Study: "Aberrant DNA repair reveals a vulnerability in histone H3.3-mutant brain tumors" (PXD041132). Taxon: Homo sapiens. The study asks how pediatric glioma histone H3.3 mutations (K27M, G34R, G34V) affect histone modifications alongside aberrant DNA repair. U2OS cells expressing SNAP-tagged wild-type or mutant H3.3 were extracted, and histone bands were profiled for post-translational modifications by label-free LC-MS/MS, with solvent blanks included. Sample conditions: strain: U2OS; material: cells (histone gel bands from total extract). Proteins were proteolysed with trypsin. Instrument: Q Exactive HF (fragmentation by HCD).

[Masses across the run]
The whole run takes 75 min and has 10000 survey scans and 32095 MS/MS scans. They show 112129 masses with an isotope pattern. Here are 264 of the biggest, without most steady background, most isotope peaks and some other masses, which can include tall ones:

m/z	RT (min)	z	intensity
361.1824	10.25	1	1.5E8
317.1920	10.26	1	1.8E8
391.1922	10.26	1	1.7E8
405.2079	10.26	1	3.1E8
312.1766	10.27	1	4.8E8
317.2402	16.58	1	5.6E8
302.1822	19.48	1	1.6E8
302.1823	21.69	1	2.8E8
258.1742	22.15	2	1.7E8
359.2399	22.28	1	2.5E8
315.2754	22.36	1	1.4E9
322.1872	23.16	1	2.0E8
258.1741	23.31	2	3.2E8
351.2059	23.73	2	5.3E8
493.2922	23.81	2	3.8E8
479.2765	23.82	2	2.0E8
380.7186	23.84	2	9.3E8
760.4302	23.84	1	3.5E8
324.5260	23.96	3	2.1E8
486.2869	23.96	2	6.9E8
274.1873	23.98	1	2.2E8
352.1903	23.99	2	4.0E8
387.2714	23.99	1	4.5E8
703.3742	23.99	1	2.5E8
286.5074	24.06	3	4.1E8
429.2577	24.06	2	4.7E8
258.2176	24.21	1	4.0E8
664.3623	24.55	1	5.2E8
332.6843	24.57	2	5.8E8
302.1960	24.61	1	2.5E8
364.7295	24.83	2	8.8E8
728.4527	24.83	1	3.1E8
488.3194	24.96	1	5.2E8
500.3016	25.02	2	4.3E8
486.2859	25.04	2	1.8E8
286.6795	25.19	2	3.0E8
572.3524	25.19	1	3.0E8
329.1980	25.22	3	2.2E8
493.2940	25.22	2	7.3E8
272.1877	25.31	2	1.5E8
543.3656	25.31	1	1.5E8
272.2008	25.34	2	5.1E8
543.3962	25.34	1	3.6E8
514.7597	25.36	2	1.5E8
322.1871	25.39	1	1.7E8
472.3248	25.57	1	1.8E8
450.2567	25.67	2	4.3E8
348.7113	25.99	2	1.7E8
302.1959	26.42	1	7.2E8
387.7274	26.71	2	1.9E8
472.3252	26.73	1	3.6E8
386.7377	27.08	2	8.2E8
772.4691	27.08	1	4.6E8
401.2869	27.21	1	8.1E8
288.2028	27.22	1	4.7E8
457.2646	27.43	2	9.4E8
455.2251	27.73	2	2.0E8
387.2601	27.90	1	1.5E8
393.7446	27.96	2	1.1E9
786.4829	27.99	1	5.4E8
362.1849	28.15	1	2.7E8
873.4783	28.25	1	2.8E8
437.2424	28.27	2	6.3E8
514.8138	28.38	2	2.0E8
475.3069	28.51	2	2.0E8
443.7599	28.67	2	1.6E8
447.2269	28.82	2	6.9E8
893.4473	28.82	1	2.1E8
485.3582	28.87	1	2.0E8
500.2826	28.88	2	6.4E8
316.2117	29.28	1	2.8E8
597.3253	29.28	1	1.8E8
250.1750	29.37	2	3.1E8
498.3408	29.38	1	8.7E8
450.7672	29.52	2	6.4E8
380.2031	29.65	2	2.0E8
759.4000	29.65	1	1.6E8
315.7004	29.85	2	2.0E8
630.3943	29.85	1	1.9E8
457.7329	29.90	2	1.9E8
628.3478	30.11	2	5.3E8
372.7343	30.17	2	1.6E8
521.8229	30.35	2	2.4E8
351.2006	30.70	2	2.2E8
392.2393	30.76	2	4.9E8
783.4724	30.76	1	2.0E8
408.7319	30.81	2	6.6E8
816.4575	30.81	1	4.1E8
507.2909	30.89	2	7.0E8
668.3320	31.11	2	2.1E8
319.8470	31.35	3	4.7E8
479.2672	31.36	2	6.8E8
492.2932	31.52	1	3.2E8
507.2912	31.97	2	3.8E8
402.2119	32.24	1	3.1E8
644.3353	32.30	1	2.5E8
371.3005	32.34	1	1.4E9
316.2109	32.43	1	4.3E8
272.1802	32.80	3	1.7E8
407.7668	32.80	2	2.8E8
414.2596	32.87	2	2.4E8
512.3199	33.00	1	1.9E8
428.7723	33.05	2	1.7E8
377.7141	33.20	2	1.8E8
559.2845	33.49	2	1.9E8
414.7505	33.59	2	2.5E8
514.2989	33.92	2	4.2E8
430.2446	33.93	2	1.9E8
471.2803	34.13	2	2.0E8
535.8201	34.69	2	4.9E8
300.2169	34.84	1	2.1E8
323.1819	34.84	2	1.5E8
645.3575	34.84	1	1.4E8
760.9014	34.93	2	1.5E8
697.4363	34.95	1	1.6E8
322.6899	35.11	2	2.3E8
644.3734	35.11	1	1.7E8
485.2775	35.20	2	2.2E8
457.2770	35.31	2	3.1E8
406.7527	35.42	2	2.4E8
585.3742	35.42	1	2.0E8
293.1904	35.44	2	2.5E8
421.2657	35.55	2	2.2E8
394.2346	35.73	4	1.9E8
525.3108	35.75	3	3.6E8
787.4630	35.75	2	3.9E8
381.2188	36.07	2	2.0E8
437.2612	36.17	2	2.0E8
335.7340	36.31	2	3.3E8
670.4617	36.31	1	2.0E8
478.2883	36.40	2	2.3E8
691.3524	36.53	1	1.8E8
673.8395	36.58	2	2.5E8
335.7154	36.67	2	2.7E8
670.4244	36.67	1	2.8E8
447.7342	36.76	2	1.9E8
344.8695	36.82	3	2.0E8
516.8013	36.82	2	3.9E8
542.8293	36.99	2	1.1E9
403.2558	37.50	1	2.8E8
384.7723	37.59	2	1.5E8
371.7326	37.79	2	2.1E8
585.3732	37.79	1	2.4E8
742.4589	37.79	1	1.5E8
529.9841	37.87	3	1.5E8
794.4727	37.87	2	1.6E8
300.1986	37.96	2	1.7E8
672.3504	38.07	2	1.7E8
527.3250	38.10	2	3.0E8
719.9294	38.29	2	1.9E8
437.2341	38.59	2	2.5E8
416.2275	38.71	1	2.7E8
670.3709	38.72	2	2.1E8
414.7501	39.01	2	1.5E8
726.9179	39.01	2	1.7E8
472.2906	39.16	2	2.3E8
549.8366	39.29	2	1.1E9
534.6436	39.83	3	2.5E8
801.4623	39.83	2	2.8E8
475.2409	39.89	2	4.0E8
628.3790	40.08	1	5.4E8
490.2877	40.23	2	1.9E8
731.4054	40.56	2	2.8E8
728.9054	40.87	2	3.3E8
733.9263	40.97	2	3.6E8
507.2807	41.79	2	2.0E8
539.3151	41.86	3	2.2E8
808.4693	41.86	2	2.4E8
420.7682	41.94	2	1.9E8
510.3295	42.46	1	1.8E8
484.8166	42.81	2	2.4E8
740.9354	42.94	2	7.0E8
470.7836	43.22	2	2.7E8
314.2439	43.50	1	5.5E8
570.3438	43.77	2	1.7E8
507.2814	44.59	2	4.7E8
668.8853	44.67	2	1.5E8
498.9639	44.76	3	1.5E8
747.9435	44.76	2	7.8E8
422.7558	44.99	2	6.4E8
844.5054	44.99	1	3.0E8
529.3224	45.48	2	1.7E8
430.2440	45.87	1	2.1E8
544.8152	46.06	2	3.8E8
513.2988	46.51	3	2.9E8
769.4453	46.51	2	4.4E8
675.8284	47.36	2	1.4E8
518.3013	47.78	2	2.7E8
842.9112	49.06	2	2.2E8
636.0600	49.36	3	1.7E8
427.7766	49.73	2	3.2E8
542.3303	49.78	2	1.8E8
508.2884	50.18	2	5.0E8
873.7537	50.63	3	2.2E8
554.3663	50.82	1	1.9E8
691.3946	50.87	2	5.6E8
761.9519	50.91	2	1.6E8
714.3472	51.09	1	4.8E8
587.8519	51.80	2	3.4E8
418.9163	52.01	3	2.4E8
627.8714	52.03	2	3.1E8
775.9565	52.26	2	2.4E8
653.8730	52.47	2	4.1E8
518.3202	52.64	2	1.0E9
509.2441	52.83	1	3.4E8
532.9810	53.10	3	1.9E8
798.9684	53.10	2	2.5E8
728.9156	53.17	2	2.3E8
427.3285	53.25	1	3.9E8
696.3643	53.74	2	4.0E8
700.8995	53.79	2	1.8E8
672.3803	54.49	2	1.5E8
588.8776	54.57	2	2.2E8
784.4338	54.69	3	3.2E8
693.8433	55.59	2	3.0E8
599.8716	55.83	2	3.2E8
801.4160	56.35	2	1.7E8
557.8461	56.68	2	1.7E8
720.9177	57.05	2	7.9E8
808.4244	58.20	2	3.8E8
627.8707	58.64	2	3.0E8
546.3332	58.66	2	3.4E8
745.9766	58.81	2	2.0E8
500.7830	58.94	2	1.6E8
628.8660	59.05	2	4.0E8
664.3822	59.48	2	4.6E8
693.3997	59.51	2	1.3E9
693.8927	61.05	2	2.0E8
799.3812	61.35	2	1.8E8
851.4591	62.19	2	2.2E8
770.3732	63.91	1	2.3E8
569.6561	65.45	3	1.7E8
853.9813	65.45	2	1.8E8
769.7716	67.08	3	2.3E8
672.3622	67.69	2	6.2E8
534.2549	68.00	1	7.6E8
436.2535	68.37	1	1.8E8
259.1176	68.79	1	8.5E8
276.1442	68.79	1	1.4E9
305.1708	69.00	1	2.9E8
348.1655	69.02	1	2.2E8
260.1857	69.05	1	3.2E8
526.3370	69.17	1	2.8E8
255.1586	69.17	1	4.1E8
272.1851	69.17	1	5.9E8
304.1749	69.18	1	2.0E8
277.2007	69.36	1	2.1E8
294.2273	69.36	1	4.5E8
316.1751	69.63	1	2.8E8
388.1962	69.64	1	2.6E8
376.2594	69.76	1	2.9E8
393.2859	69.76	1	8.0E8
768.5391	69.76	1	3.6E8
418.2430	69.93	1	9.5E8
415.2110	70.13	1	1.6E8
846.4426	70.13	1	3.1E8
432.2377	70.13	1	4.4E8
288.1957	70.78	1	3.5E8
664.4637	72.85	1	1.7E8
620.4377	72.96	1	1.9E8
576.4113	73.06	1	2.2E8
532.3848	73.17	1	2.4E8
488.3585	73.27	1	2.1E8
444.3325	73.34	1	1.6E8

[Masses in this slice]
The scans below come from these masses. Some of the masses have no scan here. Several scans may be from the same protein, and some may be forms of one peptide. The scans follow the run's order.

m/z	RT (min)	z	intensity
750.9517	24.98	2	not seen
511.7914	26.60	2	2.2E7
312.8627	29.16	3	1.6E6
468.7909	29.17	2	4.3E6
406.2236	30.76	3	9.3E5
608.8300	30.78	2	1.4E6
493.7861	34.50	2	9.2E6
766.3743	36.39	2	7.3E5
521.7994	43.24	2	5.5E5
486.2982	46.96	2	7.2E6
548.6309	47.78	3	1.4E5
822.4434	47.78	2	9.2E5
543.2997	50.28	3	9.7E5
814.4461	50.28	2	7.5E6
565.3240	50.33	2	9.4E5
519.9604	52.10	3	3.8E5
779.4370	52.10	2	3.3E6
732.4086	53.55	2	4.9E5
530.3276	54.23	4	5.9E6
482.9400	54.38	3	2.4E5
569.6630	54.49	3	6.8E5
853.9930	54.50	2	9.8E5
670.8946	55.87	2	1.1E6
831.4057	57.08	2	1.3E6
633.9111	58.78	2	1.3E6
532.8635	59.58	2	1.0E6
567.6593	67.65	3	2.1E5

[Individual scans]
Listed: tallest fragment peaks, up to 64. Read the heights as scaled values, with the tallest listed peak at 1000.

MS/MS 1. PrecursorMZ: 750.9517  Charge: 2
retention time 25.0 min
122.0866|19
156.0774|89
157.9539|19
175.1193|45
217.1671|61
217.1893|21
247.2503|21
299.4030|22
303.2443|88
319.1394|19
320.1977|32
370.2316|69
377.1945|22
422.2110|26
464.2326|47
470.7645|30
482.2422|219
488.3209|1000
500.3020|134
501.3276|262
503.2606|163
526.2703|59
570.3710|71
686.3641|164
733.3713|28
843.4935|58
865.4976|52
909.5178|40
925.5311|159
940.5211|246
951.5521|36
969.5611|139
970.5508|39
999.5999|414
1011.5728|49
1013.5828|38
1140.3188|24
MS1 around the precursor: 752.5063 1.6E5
Peak assignments: no ion series assigned
Call: no peptide assigned

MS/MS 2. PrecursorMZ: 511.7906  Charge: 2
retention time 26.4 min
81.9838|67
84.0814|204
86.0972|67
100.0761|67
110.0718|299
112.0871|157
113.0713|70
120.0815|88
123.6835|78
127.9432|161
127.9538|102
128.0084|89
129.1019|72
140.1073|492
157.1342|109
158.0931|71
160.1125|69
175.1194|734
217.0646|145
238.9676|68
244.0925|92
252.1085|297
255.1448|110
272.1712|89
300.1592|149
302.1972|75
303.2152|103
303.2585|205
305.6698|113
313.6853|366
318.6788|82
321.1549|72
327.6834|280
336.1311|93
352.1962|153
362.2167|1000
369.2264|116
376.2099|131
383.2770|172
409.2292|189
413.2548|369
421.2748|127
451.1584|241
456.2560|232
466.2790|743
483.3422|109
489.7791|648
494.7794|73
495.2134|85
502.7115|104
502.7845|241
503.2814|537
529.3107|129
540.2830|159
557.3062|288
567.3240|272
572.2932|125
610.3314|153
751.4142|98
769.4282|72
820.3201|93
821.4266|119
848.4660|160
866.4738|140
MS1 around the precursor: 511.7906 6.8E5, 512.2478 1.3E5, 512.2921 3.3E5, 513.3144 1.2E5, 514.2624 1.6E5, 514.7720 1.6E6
Peak assignments: 175.1194 is y1; 272.1712 is y2; 369.2264 is y3; 466.2790 is y4; 567.3240 is y5; 362.2167 is y6++; 300.1592 is b2; 456.2560 is b3; 557.3062 is b4; 327.6834 is b5++; 751.4142 is b6; 376.2099 is b6++; 848.4660 is b7; 158.0931 is y1-NH3; 255.1448 is y2-NH3; 352.1962 is y3-NH3; 821.4266 is y7-NH3; 540.2830 is b4-NH3; 318.6788 is b5-H2O++; 157.1342 is a1; 529.3107 is a4; 502.7845 is precursor-H2O++; 503.2814 is precursor-NH3++; 112.0871 is R-NH3 immonium
Call: K(prop)DRTPPPR
Assignment confidence: more likely than not, 70%
Close rivals: (prop)-KDRTPPPR (less likely, 20%)
Positional isomers that this scan does not fully resolve.

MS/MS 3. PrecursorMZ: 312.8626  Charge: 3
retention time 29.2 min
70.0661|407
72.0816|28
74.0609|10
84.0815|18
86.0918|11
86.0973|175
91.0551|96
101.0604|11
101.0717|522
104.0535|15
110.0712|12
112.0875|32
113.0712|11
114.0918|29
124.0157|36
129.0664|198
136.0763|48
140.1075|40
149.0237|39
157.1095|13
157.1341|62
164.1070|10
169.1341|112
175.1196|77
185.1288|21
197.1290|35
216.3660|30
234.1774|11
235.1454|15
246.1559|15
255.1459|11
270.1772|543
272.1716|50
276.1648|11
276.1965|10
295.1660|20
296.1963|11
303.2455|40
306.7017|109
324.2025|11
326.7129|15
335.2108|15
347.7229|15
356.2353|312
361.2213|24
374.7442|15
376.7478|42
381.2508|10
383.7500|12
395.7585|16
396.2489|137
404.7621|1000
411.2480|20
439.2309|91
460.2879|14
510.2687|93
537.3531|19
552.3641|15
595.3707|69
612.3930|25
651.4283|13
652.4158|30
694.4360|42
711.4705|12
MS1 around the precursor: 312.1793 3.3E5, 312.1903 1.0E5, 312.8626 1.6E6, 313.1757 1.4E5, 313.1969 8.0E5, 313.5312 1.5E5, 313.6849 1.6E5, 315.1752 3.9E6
Peak assignments: 175.1196 is y1; 272.1716 is y2; 612.3930 is y4; 306.7017 is y4++; 711.4705 is y5; 356.2353 is y5++; 404.7621 is y6++; 270.1772 is y6+++; 129.0664 is b2; 157.1095 is y1-H2O; 255.1459 is y2-NH3; 411.2480 is y3-NH3; 595.3707 is y4-NH3; 694.4360 is y5-NH3; 347.7229 is y5-NH3++; 396.2489 is y6-NH3++; 246.1559 is b5-H2O++; 324.2025 is b6-H2O++; 101.0717 is a2; 169.1341 is internal PV-CO; 197.1290 is internal PV; 381.2508 is internal PVK(prop); 537.3531 is internal PVK(prop)R; 70.0661 is P immonium; 72.0816 is V immonium; 112.0875 is R-NH3 immonium
Call: GAPVK(prop)RPR
Assignment confidence: highly likely, 90%

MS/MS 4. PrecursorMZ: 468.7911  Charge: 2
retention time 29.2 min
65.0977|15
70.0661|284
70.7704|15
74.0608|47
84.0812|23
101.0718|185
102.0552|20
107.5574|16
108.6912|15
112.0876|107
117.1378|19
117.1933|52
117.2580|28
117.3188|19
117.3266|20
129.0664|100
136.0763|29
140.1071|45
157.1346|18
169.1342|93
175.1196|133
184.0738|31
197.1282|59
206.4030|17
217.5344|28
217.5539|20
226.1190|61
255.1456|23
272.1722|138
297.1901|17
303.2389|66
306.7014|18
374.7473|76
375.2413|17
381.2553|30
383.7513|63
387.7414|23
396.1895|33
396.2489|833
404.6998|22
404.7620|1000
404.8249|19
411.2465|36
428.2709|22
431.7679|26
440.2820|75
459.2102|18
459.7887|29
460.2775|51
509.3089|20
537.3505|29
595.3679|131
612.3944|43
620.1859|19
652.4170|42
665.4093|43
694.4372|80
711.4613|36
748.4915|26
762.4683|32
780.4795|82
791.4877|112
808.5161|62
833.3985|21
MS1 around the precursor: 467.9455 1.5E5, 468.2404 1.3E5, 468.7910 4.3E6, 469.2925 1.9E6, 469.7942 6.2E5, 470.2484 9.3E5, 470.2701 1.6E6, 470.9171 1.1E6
The same neutral mass as scan 3, at another charge and at about the same time. Shared peaks include that scan's b2, y1, y2, y4, y4++, y5 and y6++.
Peak assignments: 175.1196 is y1; 272.1722 is y2; 428.2709 is y3; 612.3944 is y4; 306.7014 is y4++; 711.4613 is y5; 808.5161 is y6; 404.7620 is y6++; 440.2820 is y7++; 129.0664 is b2; 226.1190 is b3; 509.3089 is b5; 665.4093 is b6; 762.4683 is b7; 255.1456 is y2-NH3; 411.2465 is y3-NH3; 595.3679 is y4-NH3; 694.4372 is y5-NH3; 791.4877 is y6-NH3; 396.2489 is y6-NH3++; 431.7679 is y7-NH3++; 101.0718 is a2; 459.7887 is precursor-H2O++; 460.2775 is precursor-NH3++; 169.1342 is internal PV-CO; 197.1282 is internal PV; 537.3505 is internal PVK(prop)R; 70.0661 is P immonium; 112.0876 is R-NH3 immonium
Call: GAPVK(prop)RPR
Assignment confidence: highly likely, 90%

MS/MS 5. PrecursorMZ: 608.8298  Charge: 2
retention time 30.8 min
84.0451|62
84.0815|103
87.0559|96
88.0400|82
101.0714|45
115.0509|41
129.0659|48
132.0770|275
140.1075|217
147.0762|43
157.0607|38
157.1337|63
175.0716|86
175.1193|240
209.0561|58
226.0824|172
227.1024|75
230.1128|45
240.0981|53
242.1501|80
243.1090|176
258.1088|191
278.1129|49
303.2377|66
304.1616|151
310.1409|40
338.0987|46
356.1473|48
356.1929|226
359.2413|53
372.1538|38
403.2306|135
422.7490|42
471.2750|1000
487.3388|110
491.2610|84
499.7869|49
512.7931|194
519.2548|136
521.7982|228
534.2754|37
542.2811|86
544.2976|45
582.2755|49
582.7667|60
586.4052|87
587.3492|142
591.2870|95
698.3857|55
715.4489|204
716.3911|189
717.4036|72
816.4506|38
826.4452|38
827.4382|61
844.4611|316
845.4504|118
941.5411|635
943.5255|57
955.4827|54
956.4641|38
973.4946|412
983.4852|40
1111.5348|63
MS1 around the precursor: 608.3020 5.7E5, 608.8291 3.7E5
Peak assignments: 175.1193 is y1; 359.2413 is y2; 487.3388 is y3; 586.4052 is y4; 715.4489 is y5; 422.7490 is y6++; 941.5411 is y7; 471.2750 is y7++; 521.7982 is y8++; 175.0716 is b2; 512.7931 is y8-H2O++; 157.0607 is b2-H2O; 258.1088 is b3-H2O; 147.0762 is a2; 356.1473 is internal PEE; 84.0451 is E-H2O immonium; 84.0815 is K-NH3 immonium
Call: SSTPEEVKK(prop)R
Assignment confidence: highly likely, 85%
Close rivals: something unlisted (less likely, 15%)

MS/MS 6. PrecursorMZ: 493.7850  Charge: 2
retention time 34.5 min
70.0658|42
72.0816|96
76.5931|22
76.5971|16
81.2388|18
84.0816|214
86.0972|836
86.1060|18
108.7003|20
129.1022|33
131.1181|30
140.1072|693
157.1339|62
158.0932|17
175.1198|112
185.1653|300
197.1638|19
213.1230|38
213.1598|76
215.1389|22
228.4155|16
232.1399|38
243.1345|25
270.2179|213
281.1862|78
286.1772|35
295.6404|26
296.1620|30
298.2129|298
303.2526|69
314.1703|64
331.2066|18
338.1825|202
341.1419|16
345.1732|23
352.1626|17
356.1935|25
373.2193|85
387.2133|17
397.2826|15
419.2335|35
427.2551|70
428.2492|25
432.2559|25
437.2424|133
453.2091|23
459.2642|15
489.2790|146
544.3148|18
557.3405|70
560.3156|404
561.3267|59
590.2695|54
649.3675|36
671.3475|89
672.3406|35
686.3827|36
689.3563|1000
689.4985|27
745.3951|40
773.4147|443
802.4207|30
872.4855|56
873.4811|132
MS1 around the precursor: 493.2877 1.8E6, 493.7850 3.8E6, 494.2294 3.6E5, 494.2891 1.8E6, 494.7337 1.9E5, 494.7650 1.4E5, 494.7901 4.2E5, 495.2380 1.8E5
Peak assignments: 175.1198 is y1; 232.1399 is y2; 331.2066 is y3; 432.2559 is y4; 489.2790 is y5; 560.3156 is y6; 689.3563 is y7; 873.4811 is y8; 437.2424 is y8++; 298.2129 is b2; 427.2551 is b3; 158.0932 is y1-NH3; 671.3475 is y7-H2O; 672.3406 is y7-NH3; 281.1862 is b2-NH3; 270.2179 is a2; 286.1772 is internal K(prop)E-CO; 296.1620 is internal K(prop)E-H2O; 314.1703 is internal K(prop)E; 72.0816 is V immonium; 86.0972 is L/I immonium
Call: LK(prop)EAGTVGR
Assignment confidence: highly likely, 90%

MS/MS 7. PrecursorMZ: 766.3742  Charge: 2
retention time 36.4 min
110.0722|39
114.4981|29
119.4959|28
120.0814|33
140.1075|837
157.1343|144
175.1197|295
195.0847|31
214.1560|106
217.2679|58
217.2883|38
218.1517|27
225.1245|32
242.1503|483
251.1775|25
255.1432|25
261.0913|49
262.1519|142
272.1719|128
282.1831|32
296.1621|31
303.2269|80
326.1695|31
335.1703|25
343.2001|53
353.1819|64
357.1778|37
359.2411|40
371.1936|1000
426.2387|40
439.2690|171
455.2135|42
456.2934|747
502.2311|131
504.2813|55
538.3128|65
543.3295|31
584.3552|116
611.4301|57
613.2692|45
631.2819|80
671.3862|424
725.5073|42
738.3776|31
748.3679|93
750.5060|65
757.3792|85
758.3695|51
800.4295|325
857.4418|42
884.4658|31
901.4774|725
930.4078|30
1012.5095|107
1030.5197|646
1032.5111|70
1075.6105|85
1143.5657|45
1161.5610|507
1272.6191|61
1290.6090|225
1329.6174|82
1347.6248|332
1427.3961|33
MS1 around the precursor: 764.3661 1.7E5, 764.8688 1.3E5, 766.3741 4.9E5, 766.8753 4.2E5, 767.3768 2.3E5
Peak assignments: 175.1197 is y1; 359.2411 is y2; 456.2934 is y3; 584.3552 is y4; 671.3862 is y5; 800.4295 is y6; 901.4774 is y7; 1030.5197 is y8; 1161.5610 is y9; 1290.6090 is y10; 1347.6248 is y11; 242.1503 is b2; 371.1936 is b3; 502.2311 is b4; 631.2819 is b5; 439.2690 is y3-NH3; 1012.5095 is y8-H2O; 1329.6174 is y11-H2O; 225.1245 is b2-NH3; 353.1819 is b3-H2O; 613.2692 is b5-H2O; 157.1343 is a1; 214.1560 is a2; 343.2001 is a3; 757.3792 is precursor-H2O++; 261.0913 is internal EM; 282.1831 is internal PK(prop)
Call: K(prop)GEMETESQPK(prop)R
Assignment confidence: highly likely, 85%
Close rivals: something unlisted (less likely, 15%)

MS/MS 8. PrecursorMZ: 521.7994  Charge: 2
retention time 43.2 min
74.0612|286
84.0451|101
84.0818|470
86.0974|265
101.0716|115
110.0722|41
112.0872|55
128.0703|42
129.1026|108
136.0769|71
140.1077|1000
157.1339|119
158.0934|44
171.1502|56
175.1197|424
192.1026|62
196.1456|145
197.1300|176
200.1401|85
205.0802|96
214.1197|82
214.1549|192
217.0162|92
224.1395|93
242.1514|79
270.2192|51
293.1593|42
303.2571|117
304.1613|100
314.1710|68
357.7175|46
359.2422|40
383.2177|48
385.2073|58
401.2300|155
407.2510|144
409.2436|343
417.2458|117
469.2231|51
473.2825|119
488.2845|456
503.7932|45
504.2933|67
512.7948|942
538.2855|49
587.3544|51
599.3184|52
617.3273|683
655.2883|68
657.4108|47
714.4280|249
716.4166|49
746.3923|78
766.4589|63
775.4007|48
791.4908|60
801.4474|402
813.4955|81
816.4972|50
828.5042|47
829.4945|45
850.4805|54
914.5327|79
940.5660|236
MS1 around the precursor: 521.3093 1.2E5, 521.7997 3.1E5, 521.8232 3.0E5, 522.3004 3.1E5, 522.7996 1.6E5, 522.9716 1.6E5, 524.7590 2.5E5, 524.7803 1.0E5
Peak assignments: 175.1197 is y1; 304.1613 is y2; 417.2458 is y3; 488.2845 is y4; 617.3273 is y5; 801.4474 is y6; 401.2300 is y6++; 914.5327 is y7; 242.1514 is b2; 158.0934 is y1-NH3; 599.3184 is y5-H2O; 224.1395 is b2-H2O; 409.2436 is b3-NH3; 538.2855 is b4-NH3; 850.4805 is b7-H2O; 101.0716 is a1; 214.1549 is a2; 512.7948 is precursor-H2O++; 314.1710 is internal K(prop)E; 385.2073 is internal K(prop)EA; 84.0451 is E-H2O immonium; 86.0974 is L/I immonium; 112.0872 is R-NH3 immonium
Call: QLK(prop)EALER
Assignment confidence: highly likely, 90%

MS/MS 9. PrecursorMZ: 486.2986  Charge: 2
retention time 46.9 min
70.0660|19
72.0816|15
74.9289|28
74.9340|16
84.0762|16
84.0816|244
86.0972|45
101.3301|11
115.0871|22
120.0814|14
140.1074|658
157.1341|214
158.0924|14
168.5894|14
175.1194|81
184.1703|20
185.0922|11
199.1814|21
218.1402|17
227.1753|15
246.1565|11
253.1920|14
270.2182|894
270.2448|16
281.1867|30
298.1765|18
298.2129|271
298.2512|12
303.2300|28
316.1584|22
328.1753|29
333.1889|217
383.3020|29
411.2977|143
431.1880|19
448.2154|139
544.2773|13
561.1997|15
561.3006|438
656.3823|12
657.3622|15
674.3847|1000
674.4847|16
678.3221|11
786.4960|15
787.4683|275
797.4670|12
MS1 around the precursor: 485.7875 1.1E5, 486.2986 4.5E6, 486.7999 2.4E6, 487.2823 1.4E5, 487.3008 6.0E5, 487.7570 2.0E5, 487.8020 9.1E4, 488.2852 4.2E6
Peak assignments: 175.1194 is y1; 246.1565 is y2; 333.1889 is y3; 448.2154 is y4; 561.3006 is y5; 674.3847 is y6; 787.4683 is y7; 298.2129 is b2; 411.2977 is b3; 158.0924 is y1-NH3; 316.1584 is y3-NH3; 431.1880 is y4-NH3; 544.2773 is y5-NH3; 657.3622 is y6-NH3; 281.1867 is b2-NH3; 157.1341 is a1; 270.2182 is a2; 383.3020 is a3; 199.1814 is internal LI-CO; 227.1753 is internal LI; 86.0972 is L/I immonium
Call: K(prop)LILDSAR
Assignment confidence: highly likely, 85%
Close rivals: something unlisted (less likely, 15%)

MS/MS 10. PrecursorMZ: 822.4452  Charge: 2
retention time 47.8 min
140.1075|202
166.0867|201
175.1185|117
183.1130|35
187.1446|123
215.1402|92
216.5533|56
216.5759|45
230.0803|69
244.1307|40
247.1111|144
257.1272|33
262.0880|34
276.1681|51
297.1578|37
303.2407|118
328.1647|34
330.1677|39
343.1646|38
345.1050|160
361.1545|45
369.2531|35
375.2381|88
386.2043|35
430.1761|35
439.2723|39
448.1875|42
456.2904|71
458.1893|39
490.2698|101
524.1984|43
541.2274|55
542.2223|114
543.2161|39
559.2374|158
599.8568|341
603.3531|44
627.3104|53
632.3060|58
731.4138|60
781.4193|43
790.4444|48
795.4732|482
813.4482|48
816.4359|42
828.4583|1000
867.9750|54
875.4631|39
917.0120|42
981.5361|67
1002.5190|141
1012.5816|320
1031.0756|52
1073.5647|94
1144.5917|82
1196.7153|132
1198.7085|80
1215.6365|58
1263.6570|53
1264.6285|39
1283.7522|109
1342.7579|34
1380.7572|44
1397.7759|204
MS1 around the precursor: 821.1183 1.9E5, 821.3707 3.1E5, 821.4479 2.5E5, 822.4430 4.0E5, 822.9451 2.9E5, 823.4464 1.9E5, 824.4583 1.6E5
Peak assignments: 175.1185 is y1; 276.1681 is y2; 375.2381 is y3; 490.2698 is y4; 603.3531 is y5; 731.4138 is y6; 828.4583 is y7; 1012.5816 is y8; 1196.7153 is y9; 1283.7522 is y10; 1397.7759 is y11; 247.1111 is b2; 361.1545 is b3; 448.1875 is b4; 632.3060 is b5; 816.4359 is b6; 1380.7572 is y11-NH3; 183.1130 is b2-CH4SO; 297.1578 is b3-CH4SO; 430.1761 is b4-H2O; 790.4444 is precursor-CH4SO++; 813.4482 is precursor-H2O++; 262.0880 is internal M(ox)N; 369.2531 is internal K(prop)K(prop); 386.2043 is internal NSK(prop)
Call: VM(ox)NSK(prop)K(prop)PQLDVTR
Assignment confidence: highly likely, 90%

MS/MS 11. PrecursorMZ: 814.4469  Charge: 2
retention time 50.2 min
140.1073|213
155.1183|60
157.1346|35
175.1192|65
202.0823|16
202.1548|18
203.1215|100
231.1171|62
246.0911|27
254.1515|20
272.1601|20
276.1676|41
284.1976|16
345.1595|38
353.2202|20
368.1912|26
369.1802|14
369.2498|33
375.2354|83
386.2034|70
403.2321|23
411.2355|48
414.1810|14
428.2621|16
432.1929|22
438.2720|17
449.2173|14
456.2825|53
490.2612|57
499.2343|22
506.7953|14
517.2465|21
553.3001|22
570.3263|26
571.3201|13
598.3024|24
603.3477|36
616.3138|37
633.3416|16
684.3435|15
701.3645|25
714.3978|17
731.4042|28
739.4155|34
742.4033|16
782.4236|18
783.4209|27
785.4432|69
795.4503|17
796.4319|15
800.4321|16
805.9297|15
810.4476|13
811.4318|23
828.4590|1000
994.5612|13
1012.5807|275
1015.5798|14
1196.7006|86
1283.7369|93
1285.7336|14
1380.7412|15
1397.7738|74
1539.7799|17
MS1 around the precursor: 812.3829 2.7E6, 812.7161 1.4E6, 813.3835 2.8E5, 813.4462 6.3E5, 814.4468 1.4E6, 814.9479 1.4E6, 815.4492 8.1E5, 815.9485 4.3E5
Compared with scan 10, this peptide measures about 16.00 Da lighter. Recurring here: scan 10's y4, y5, y6, y7, y8, y9, y10 and y11. Shifted by that mass: scan 10's b2 to 231.1171, b3 to 345.1595, b4 to 432.1929, b5 to 616.3138, b6 to 800.4321.
Peak assignments: 175.1192 is y1; 276.1676 is y2; 375.2354 is y3; 490.2612 is y4; 603.3477 is y5; 731.4042 is y6; 828.4590 is y7; 1012.5807 is y8; 506.7953 is y8++; 1196.7006 is y9; 1283.7369 is y10; 1397.7738 is y11; 231.1171 is b2; 345.1595 is b3; 432.1929 is b4; 616.3138 is b5; 800.4321 is b6; 810.4476 is y7-H2O; 811.4318 is y7-NH3; 994.5612 is y8-H2O; 1380.7412 is y11-NH3; 414.1810 is b4-H2O; 598.3024 is b5-H2O; 782.4236 is b6-H2O; 203.1215 is a2; 805.9297 is precursor-NH3++; 202.0823 is internal NS; 246.0911 is internal MN; 254.1515 is internal SK(prop)-H2O; 272.1601 is internal SK(prop); 368.1912 is internal NSK(prop)-H2O; 369.2498 is internal K(prop)K(prop); 386.2034 is internal NSK(prop); 438.2720 is internal SK(prop)K(prop)-H2O; 456.2825 is internal SK(prop)K(prop); 517.2465 is internal MNSK(prop); 553.3001 is internal PQLDV; 570.3263 is internal NSK(prop)K(prop)
Call: VMNSK(prop)K(prop)PQLDVTR
Assignment confidence: highly likely, 90%

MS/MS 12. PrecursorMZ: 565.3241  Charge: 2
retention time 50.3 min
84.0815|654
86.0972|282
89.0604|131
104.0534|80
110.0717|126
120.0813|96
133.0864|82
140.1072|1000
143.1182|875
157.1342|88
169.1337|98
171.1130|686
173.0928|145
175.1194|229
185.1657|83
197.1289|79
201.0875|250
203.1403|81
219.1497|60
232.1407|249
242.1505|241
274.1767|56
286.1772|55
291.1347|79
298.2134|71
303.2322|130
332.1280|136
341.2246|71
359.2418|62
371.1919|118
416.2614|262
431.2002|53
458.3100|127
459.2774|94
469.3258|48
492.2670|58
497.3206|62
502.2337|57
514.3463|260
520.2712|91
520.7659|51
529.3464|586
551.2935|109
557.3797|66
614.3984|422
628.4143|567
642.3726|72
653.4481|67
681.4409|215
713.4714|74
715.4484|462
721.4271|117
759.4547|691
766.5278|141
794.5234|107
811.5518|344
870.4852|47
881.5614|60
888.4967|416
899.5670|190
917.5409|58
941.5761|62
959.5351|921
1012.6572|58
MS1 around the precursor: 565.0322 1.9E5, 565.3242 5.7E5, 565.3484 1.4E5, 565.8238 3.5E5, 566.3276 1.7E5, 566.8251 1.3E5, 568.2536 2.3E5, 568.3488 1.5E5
Peak assignments: 175.1194 is y1; 232.1407 is y2; 416.2614 is y3; 529.3464 is y4; 628.4143 is y5; 759.4547 is y6; 888.4967 is y7; 959.5351 is y8; 171.1130 is b2; 242.1505 is b3; 371.1919 is b4; 502.2337 is b5; 870.4852 is y7-H2O; 143.1182 is a2; 173.0928 is internal AE-CO; 201.0875 is internal AE; 298.2134 is internal LK(prop); 332.1280 is internal AEM; 86.0972 is L/I immonium; 104.0534 is M immonium
Call: AVAEMVLK(prop)GR
Assignment confidence: highly likely, 90%

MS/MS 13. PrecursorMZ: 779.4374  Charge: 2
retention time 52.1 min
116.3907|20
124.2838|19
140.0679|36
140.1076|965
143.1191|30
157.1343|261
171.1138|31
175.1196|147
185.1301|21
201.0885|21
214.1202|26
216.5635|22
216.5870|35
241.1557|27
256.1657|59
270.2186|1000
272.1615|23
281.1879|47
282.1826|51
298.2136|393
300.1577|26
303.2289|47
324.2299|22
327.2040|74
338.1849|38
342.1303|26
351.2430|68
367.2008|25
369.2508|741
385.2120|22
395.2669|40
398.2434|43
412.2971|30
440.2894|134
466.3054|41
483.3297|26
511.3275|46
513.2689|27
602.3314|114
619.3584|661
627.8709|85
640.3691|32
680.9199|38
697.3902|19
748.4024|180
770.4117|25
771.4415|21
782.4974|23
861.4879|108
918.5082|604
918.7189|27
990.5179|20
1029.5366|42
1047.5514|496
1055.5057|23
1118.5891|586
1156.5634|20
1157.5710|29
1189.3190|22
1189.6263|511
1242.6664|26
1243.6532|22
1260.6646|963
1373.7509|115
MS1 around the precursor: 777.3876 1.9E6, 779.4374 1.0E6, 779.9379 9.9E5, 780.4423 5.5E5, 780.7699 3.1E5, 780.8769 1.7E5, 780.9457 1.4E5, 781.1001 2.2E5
Peak assignments: 175.1196 is y1; 338.1849 is y2; 619.3584 is y4; 748.4024 is y5; 861.4879 is y6; 918.5082 is y7; 1047.5514 is y8; 1118.5891 is y9; 1189.6263 is y10; 1260.6646 is y11; 1373.7509 is y12; 298.2136 is b2; 369.2508 is b3; 440.2894 is b4; 511.3275 is b5; 640.3691 is b6; 697.3902 is b7; 602.3314 is y4-NH3; 1029.5366 is y8-H2O; 281.1879 is b2-NH3; 351.2430 is b3-H2O; 157.1343 is a1; 270.2186 is a2; 412.2971 is a4; 483.3297 is a5; 143.1191 is internal GL-CO; 171.1138 is internal GL; 185.1301 is internal LA; 201.0885 is internal AE; 214.1202 is internal AAA; 256.1657 is internal LAA; 282.1826 is internal PK(prop); 300.1577 is internal EGL; 327.2040 is internal LAAA
Call: K(prop)LAAAEGLEPK(prop)YR
Assignment confidence: highly likely, 90%

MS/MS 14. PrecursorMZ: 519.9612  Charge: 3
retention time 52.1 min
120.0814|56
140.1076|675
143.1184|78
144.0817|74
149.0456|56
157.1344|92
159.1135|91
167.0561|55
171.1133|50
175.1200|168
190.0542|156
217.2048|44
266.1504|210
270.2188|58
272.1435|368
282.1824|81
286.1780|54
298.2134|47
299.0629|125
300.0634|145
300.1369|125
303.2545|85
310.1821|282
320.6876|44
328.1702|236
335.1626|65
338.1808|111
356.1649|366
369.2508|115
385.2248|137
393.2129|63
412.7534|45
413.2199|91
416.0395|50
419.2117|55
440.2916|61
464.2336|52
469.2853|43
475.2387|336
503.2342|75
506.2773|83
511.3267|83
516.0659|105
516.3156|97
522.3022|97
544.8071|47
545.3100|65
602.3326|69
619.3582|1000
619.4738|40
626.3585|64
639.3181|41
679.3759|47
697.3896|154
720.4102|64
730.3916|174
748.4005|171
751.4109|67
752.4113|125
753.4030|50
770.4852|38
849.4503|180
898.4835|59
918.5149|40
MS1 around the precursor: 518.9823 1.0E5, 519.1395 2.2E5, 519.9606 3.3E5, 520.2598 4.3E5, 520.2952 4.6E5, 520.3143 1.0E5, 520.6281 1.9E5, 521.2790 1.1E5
The same neutral mass as scan 13, at another charge and at about the same time. Recurring here: that scan's b4, b5, b7, y1, y2, y4, y5 and y7.
Peak assignments: 175.1200 is y1; 338.1808 is y2; 522.3022 is y3; 619.3582 is y4; 310.1821 is y4++; 748.4005 is y5; 918.5149 is y7; 298.2134 is b2; 369.2508 is b3; 440.2916 is b4; 511.3267 is b5; 320.6876 is b6++; 697.3896 is b7; 602.3326 is y4-NH3; 730.3916 is y5-H2O; 679.3759 is b7-H2O; 157.1344 is a1; 270.2188 is a2
Call: K(prop)LAAAEGLEPK(prop)YR
Assignment confidence: more likely than not, 75%
Close rivals: (prop)-KLAAAEGLEPK(prop)YR (less likely, 15%)
Positional isomers that this scan does not fully resolve.

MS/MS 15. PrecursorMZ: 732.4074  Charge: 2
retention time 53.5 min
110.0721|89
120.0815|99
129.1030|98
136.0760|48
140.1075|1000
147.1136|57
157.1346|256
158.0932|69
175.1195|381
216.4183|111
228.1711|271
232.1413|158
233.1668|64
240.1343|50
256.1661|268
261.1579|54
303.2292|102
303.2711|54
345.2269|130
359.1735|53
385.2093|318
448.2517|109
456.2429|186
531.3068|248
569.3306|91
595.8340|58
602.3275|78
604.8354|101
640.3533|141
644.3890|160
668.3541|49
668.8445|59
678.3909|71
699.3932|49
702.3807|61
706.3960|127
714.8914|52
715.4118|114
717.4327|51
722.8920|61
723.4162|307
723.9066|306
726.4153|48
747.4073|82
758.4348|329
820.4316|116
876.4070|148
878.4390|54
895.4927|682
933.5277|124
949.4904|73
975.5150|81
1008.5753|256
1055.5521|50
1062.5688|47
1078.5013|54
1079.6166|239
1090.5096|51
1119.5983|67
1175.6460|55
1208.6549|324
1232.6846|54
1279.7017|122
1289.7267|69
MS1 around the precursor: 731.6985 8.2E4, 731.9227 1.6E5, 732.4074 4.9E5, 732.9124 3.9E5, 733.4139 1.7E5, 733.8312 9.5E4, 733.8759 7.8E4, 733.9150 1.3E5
Peak assignments: 175.1195 is y1; 232.1413 is y2; 345.2269 is y3; 531.3068 is y4; 644.3890 is y5; 758.4348 is y6; 895.4927 is y7; 448.2517 is y7++; 1008.5753 is y8; 1079.6166 is y9; 1208.6549 is y10; 604.8354 is y10++; 1279.7017 is y11; 640.3533 is y11++; 256.1661 is b2; 385.2093 is b3; 456.2429 is b4; 569.3306 is b5; 706.3960 is b6; 820.4316 is b7; 933.5277 is b8; 1119.5983 is b9; 1232.6846 is b10; 158.0932 is y1-NH3; 595.8340 is y10-H2O++; 157.1346 is a1; 228.1711 is a2; 678.3909 is a6; 723.4162 is precursor-H2O++; 723.9066 is precursor-NH3++; 110.0721 is H immonium
Call: K(prop)AEALHNIWLGR
Assignment confidence: about even, 45%
Close rivals: (prop)-KAEALHNIWLGR (about even, 45%)
Positional isomers that this scan does not fully resolve.

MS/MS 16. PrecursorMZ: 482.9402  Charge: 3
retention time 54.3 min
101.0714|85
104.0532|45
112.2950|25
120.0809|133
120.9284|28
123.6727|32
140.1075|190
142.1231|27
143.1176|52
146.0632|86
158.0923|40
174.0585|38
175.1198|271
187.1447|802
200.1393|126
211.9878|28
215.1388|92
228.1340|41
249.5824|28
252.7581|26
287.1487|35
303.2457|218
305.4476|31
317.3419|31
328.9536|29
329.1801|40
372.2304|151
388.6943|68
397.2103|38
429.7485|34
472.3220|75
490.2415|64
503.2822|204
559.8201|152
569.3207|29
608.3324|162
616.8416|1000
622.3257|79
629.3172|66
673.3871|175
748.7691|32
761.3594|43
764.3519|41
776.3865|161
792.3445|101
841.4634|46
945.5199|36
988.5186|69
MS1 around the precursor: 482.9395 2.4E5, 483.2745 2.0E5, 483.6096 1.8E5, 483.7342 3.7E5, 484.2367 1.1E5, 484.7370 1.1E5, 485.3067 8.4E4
Peak assignments: 175.1198 is y1; 472.3220 is y3; 372.2304 is y5++; 429.7485 is y6++; 503.2822 is y7++; 559.8201 is y8++; 616.8416 is y9++; 673.3871 is y10++; 215.1388 is b2; 329.1801 is b3; 158.0923 is y1-NH3; 841.4634 is y6-NH3; 988.5186 is y7-NH3; 608.3324 is y9-NH3++; 187.1447 is a2; 200.1393 is internal LN-CO; 228.1340 is internal LN; 120.0809 is F immonium
Call: TLNIFDRDLK(prop)R
Assignment confidence: highly likely, 90%

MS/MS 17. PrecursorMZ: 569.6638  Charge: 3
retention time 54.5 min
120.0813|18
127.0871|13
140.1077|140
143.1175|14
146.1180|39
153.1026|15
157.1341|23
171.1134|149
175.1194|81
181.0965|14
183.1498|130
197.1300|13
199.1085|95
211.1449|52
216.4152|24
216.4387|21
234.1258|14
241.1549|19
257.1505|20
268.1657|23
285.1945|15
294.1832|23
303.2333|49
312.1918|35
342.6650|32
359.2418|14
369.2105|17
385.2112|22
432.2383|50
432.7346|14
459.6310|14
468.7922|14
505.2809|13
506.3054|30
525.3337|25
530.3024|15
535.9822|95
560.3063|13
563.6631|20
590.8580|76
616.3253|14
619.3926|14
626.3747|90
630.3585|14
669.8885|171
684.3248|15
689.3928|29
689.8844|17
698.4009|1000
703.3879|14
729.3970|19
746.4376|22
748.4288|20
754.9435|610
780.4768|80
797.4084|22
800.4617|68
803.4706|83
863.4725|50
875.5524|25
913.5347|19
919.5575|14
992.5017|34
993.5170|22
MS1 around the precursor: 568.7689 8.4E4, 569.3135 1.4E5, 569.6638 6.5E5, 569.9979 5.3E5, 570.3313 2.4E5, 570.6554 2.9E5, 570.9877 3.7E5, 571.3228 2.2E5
Peak assignments: 175.1194 is y1; 359.2418 is y3; 285.1945 is y5++; 780.4768 is y7; 468.7922 is y8++; 525.3337 is y9++; 590.8580 is y10++; 626.3747 is y11++; 669.8885 is y12++; 698.4009 is y13++; 754.9435 is y14++; 803.4706 is y15++; 535.9822 is y15+++; 199.1085 is b2; 312.1918 is b3; 369.2105 is b4; 919.5575 is y8-NH3; 689.3928 is y13-H2O++; 689.8844 is y13-NH3++; 181.0965 is b2-H2O; 294.1832 is b3-H2O; 171.1134 is a2; 563.6631 is precursor-H2O+++; 183.1498 is internal PL-CO; 211.1449 is internal PL; 268.1657 is internal PLG
Call: TPLGSAMLRPNPILAR
Assignment confidence: almost certain, 99%
Another precursor seems to contribute: FRHENIIGINDIIR [z=3] - 630.3585 is y5; 684.3248 is b5; 797.4084 is b6; 800.4617 is y7

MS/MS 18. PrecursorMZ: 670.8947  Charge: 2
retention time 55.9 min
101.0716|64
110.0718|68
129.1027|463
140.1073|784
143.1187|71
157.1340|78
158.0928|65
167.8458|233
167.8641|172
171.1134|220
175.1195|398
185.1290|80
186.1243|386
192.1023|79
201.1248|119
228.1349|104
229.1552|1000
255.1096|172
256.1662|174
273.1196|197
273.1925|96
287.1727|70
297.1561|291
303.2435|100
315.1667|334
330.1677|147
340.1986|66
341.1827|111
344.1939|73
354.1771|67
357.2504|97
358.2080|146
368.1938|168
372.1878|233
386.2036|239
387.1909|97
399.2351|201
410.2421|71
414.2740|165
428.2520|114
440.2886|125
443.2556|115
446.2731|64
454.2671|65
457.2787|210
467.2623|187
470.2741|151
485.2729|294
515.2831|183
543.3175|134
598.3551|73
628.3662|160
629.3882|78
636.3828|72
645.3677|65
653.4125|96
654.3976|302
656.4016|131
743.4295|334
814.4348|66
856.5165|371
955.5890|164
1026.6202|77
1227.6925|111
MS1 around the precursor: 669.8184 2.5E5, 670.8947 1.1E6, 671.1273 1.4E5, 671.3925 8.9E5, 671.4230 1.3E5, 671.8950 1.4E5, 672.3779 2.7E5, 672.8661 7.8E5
Peak assignments: 229.1552 is y2; 357.2504 is y3; 414.2740 is y4; 543.3175 is y5; 656.4016 is y6; 743.4295 is y7; 856.5165 is y8; 955.5890 is y9; 1026.6202 is y10; 1227.6925 is y13; 171.1134 is b2; 228.1349 is b3; 315.1667 is b4; 386.2036 is b5; 485.2729 is b6; 598.3551 is b7; 297.1561 is b4-H2O; 368.1938 is b5-H2O; 467.2623 is b6-H2O; 143.1187 is a2; 287.1727 is a4; 358.2080 is a5; 457.2787 is a6; 273.1196 is internal GGSA; 330.1677 is internal SLE; 387.1909 is internal SLEG; 428.2520 is internal LEGK
Call: LGGSAVISLEGKPL
Assignment confidence: almost certain, 99%

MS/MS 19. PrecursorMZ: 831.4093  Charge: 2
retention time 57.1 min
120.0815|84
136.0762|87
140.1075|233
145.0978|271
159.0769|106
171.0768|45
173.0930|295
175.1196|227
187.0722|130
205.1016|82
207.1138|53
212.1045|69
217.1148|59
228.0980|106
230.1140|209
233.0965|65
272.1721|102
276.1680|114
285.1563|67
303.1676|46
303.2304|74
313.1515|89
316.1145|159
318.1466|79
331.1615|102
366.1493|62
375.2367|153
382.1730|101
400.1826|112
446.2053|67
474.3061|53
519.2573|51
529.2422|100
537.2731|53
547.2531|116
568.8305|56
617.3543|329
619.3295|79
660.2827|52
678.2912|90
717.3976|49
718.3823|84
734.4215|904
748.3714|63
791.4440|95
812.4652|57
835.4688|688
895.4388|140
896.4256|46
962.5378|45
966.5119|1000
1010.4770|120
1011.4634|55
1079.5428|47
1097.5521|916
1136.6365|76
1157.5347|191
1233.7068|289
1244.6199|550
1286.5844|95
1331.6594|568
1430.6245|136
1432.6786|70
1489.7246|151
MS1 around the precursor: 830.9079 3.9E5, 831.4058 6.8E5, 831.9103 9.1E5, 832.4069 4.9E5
Peak assignments: 175.1196 is y1; 276.1680 is y2; 375.2367 is y3; 474.3061 is y4; 734.4215 is y6; 835.4688 is y7; 966.5119 is y8; 1097.5521 is y9; 1244.6199 is y10; 1331.6594 is y11; 1489.7246 is y13; 173.0930 is b2; 230.1140 is b3; 331.1615 is b4; 717.3976 is y6-NH3; 1079.5428 is y9-H2O; 212.1045 is b3-H2O; 313.1515 is b4-H2O; 400.1826 is b5-H2O; 547.2531 is b6-H2O; 678.2912 is b7-H2O; 145.0978 is a2; 303.1676 is a4; 159.0769 is internal GT; 205.1016 is internal MT-CO; 233.0965 is internal MT; 366.1493 is internal SFM; 120.0815 is F immonium; 136.0762 is Y immonium
Call: TAGTSFMMTPYVVTR
Assignment confidence: almost certain, 99%

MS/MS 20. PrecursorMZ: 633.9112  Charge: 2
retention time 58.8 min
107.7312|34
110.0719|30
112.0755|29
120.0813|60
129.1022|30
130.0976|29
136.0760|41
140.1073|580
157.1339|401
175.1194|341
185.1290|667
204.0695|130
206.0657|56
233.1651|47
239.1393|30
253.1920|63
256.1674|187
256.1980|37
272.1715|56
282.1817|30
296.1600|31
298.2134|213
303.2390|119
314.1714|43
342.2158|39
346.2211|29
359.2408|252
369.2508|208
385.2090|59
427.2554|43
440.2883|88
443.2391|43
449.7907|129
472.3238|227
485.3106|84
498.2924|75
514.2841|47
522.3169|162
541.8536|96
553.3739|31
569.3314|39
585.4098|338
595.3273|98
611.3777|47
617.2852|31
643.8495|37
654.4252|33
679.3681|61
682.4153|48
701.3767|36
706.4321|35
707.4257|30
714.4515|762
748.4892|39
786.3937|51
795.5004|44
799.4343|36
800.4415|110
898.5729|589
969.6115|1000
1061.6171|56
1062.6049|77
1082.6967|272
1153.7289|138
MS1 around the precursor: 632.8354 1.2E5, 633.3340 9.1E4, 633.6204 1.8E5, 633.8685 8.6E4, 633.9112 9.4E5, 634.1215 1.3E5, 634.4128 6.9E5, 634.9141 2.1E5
Peak assignments: 175.1194 is y1; 359.2408 is y2; 472.3238 is y3; 585.4098 is y4; 714.4515 is y5; 898.5729 is y6; 449.7907 is y6++; 969.6115 is y7; 485.3106 is y7++; 1082.6967 is y8; 541.8536 is y8++; 1153.7289 is y9; 185.1290 is b2; 298.2134 is b3; 369.2508 is b4; 553.3739 is b5; 682.4153 is b6; 795.5004 is b7; 342.2158 is y2-NH3; 157.1339 is a2; 256.1674 is internal AK(prop); 296.1600 is internal K(prop)E-H2O; 314.1714 is internal K(prop)E; 385.2090 is internal AK(prop)E; 427.2554 is internal K(prop)EL; 440.2883 is internal AIAK(prop); 498.2924 is internal IAK(prop)E
Call: IAIAK(prop)ELIK(prop)R
Assignment confidence: highly likely, 90%

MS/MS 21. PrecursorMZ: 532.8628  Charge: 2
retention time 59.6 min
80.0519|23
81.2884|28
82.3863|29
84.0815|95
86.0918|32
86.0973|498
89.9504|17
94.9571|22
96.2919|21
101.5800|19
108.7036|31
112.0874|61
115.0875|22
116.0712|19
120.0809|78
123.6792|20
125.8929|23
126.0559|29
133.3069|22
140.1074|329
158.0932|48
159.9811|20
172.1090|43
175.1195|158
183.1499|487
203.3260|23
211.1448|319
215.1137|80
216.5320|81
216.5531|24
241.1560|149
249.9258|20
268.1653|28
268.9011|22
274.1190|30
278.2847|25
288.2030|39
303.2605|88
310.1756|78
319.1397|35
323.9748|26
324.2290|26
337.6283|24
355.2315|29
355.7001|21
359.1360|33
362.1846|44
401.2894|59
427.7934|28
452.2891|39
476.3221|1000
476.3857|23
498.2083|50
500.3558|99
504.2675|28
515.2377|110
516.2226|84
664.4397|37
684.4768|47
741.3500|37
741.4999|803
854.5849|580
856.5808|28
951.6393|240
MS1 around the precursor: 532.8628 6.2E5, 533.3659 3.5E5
Peak assignments: 175.1195 is y1; 288.2030 is y2; 401.2894 is y3; 500.3558 is y4; 684.4768 is y5; 741.4999 is y6; 854.5849 is y7; 427.7934 is y7++; 951.6393 is y8; 476.3221 is y8++; 211.1448 is b2; 324.2290 is b3; 664.4397 is b6; 158.0932 is y1-NH3; 183.1499 is a2; 268.1653 is internal PLG; 452.2891 is internal PLGK(prop); 86.0973 is L/I immonium; 112.0874 is R-NH3 immonium
Call: IPLGK(prop)VLLR
Assignment confidence: highly likely, 90%

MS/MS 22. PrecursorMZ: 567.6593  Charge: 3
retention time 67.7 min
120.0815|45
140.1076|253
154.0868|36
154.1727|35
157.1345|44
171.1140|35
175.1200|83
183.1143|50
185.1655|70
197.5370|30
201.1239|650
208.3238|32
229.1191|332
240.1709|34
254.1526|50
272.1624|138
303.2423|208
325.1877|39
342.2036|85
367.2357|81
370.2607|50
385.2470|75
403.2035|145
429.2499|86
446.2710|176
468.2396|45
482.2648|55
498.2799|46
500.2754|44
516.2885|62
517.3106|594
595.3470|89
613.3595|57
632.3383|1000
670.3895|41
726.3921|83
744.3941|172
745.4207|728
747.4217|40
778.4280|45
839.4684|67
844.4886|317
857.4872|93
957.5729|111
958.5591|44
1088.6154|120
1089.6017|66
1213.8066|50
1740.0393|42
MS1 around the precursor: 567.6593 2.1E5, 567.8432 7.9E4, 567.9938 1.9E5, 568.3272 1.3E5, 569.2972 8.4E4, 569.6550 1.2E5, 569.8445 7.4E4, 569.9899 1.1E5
Peak assignments: 175.1200 is y1; 446.2710 is y3; 517.3106 is y4; 632.3383 is y5; 745.4207 is y6; 844.4886 is y7; 957.5729 is y8; 1088.6154 is y9; 229.1191 is b2; 342.2036 is b3; 613.3595 is b5; 744.3941 is b6; 857.4872 is b7; 429.2499 is b7++; 500.2754 is y4-NH3; 595.3470 is b5-H2O; 726.3921 is b6-H2O; 839.4684 is b7-H2O; 201.1239 is a2; 254.1526 is internal SK(prop)-H2O; 272.1624 is internal SK(prop); 367.2357 is internal LSK(prop)-H2O; 385.2470 is internal LSK(prop); 403.2035 is internal SK(prop)M; 516.2885 is internal LSK(prop)M
Call: DLLSK(prop)MLVIDASK(prop)R
Assignment confidence: highly likely, 90%

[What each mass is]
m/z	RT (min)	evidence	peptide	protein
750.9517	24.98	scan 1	unknown	-
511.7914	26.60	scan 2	K(prop)DRTPPPR (site uncertain)	RPS26P11 (or a close relative)
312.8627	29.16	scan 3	GAPVK(prop)RPR	RPS19BP1
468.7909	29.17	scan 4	GAPVK(prop)RPR	RPS19BP1
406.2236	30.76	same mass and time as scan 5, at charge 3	SSTPEEVKK(prop)R	CFL1
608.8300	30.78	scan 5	SSTPEEVKK(prop)R	CFL1
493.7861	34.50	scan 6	LK(prop)EAGTVGR	FN3KRP
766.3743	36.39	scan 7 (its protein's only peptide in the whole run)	K(prop)GEMETESQPK(prop)R	PABIR2 (rests on one peptide)
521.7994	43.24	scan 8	QLK(prop)EALER	CENATAC
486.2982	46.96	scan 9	K(prop)LILDSAR	TKT
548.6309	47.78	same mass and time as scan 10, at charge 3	VM(ox)NSK(prop)K(prop)PQLDVTR	RRS1
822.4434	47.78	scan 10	VM(ox)NSK(prop)K(prop)PQLDVTR	RRS1
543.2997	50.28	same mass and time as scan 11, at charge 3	VMNSK(prop)K(prop)PQLDVTR	RRS1
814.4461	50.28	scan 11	VMNSK(prop)K(prop)PQLDVTR	RRS1
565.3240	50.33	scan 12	AVAEMVLK(prop)GR	FOXRED1
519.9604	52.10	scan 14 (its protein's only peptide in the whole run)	K(prop)LAAAEGLEPK(prop)YR (site uncertain)	PPP1R2B (or a close relative) (rests on one peptide)
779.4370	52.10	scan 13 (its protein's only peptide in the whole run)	K(prop)LAAAEGLEPK(prop)YR	PPP1R2B (or a close relative) (rests on one peptide)
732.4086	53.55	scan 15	K(prop)AEALHNIWLGR (site uncertain)	C7orf25
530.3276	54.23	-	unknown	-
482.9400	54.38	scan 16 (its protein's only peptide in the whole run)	TLNIFDRDLK(prop)R	NDUFAF5 (rests on one peptide)
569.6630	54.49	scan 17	TPLGSAMLRPNPILAR	NFKBIB
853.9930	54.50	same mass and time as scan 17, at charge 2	TPLGSAMLRPNPILAR	NFKBIB
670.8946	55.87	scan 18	LGGSAVISLEGKPL	CFL1
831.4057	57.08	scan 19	TAGTSFMMTPYVVTR	MAPK8 (or a close relative)
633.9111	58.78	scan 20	IAIAK(prop)ELIK(prop)R	C7orf25
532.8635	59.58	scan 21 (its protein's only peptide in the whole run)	IPLGK(prop)VLLR	NKAPD1 (rests on one peptide)
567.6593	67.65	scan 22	DLLSK(prop)MLVIDASK(prop)R	MAPK8

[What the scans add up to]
- Scans 5 and 18: 2 peptides of Cofilin-1 (CFL1, P23528). These scans cover residues 23-32 and 153-166 of its 166 residues.
- Scans 15 and 20: 2 peptides of UPF0415 protein C7orf25 (C7orf25, Q9BPX7). These scans cover residues 11-20 and 123-134 of its 421 residues.
- Scans 19 and 22: 2 peptides of Mitogen-activated protein kinase 8 (MAPK8, P45983). These scans cover residues 175-189 and 296-309 of its 427 residues. 1 of the peptides could also come from a close relative.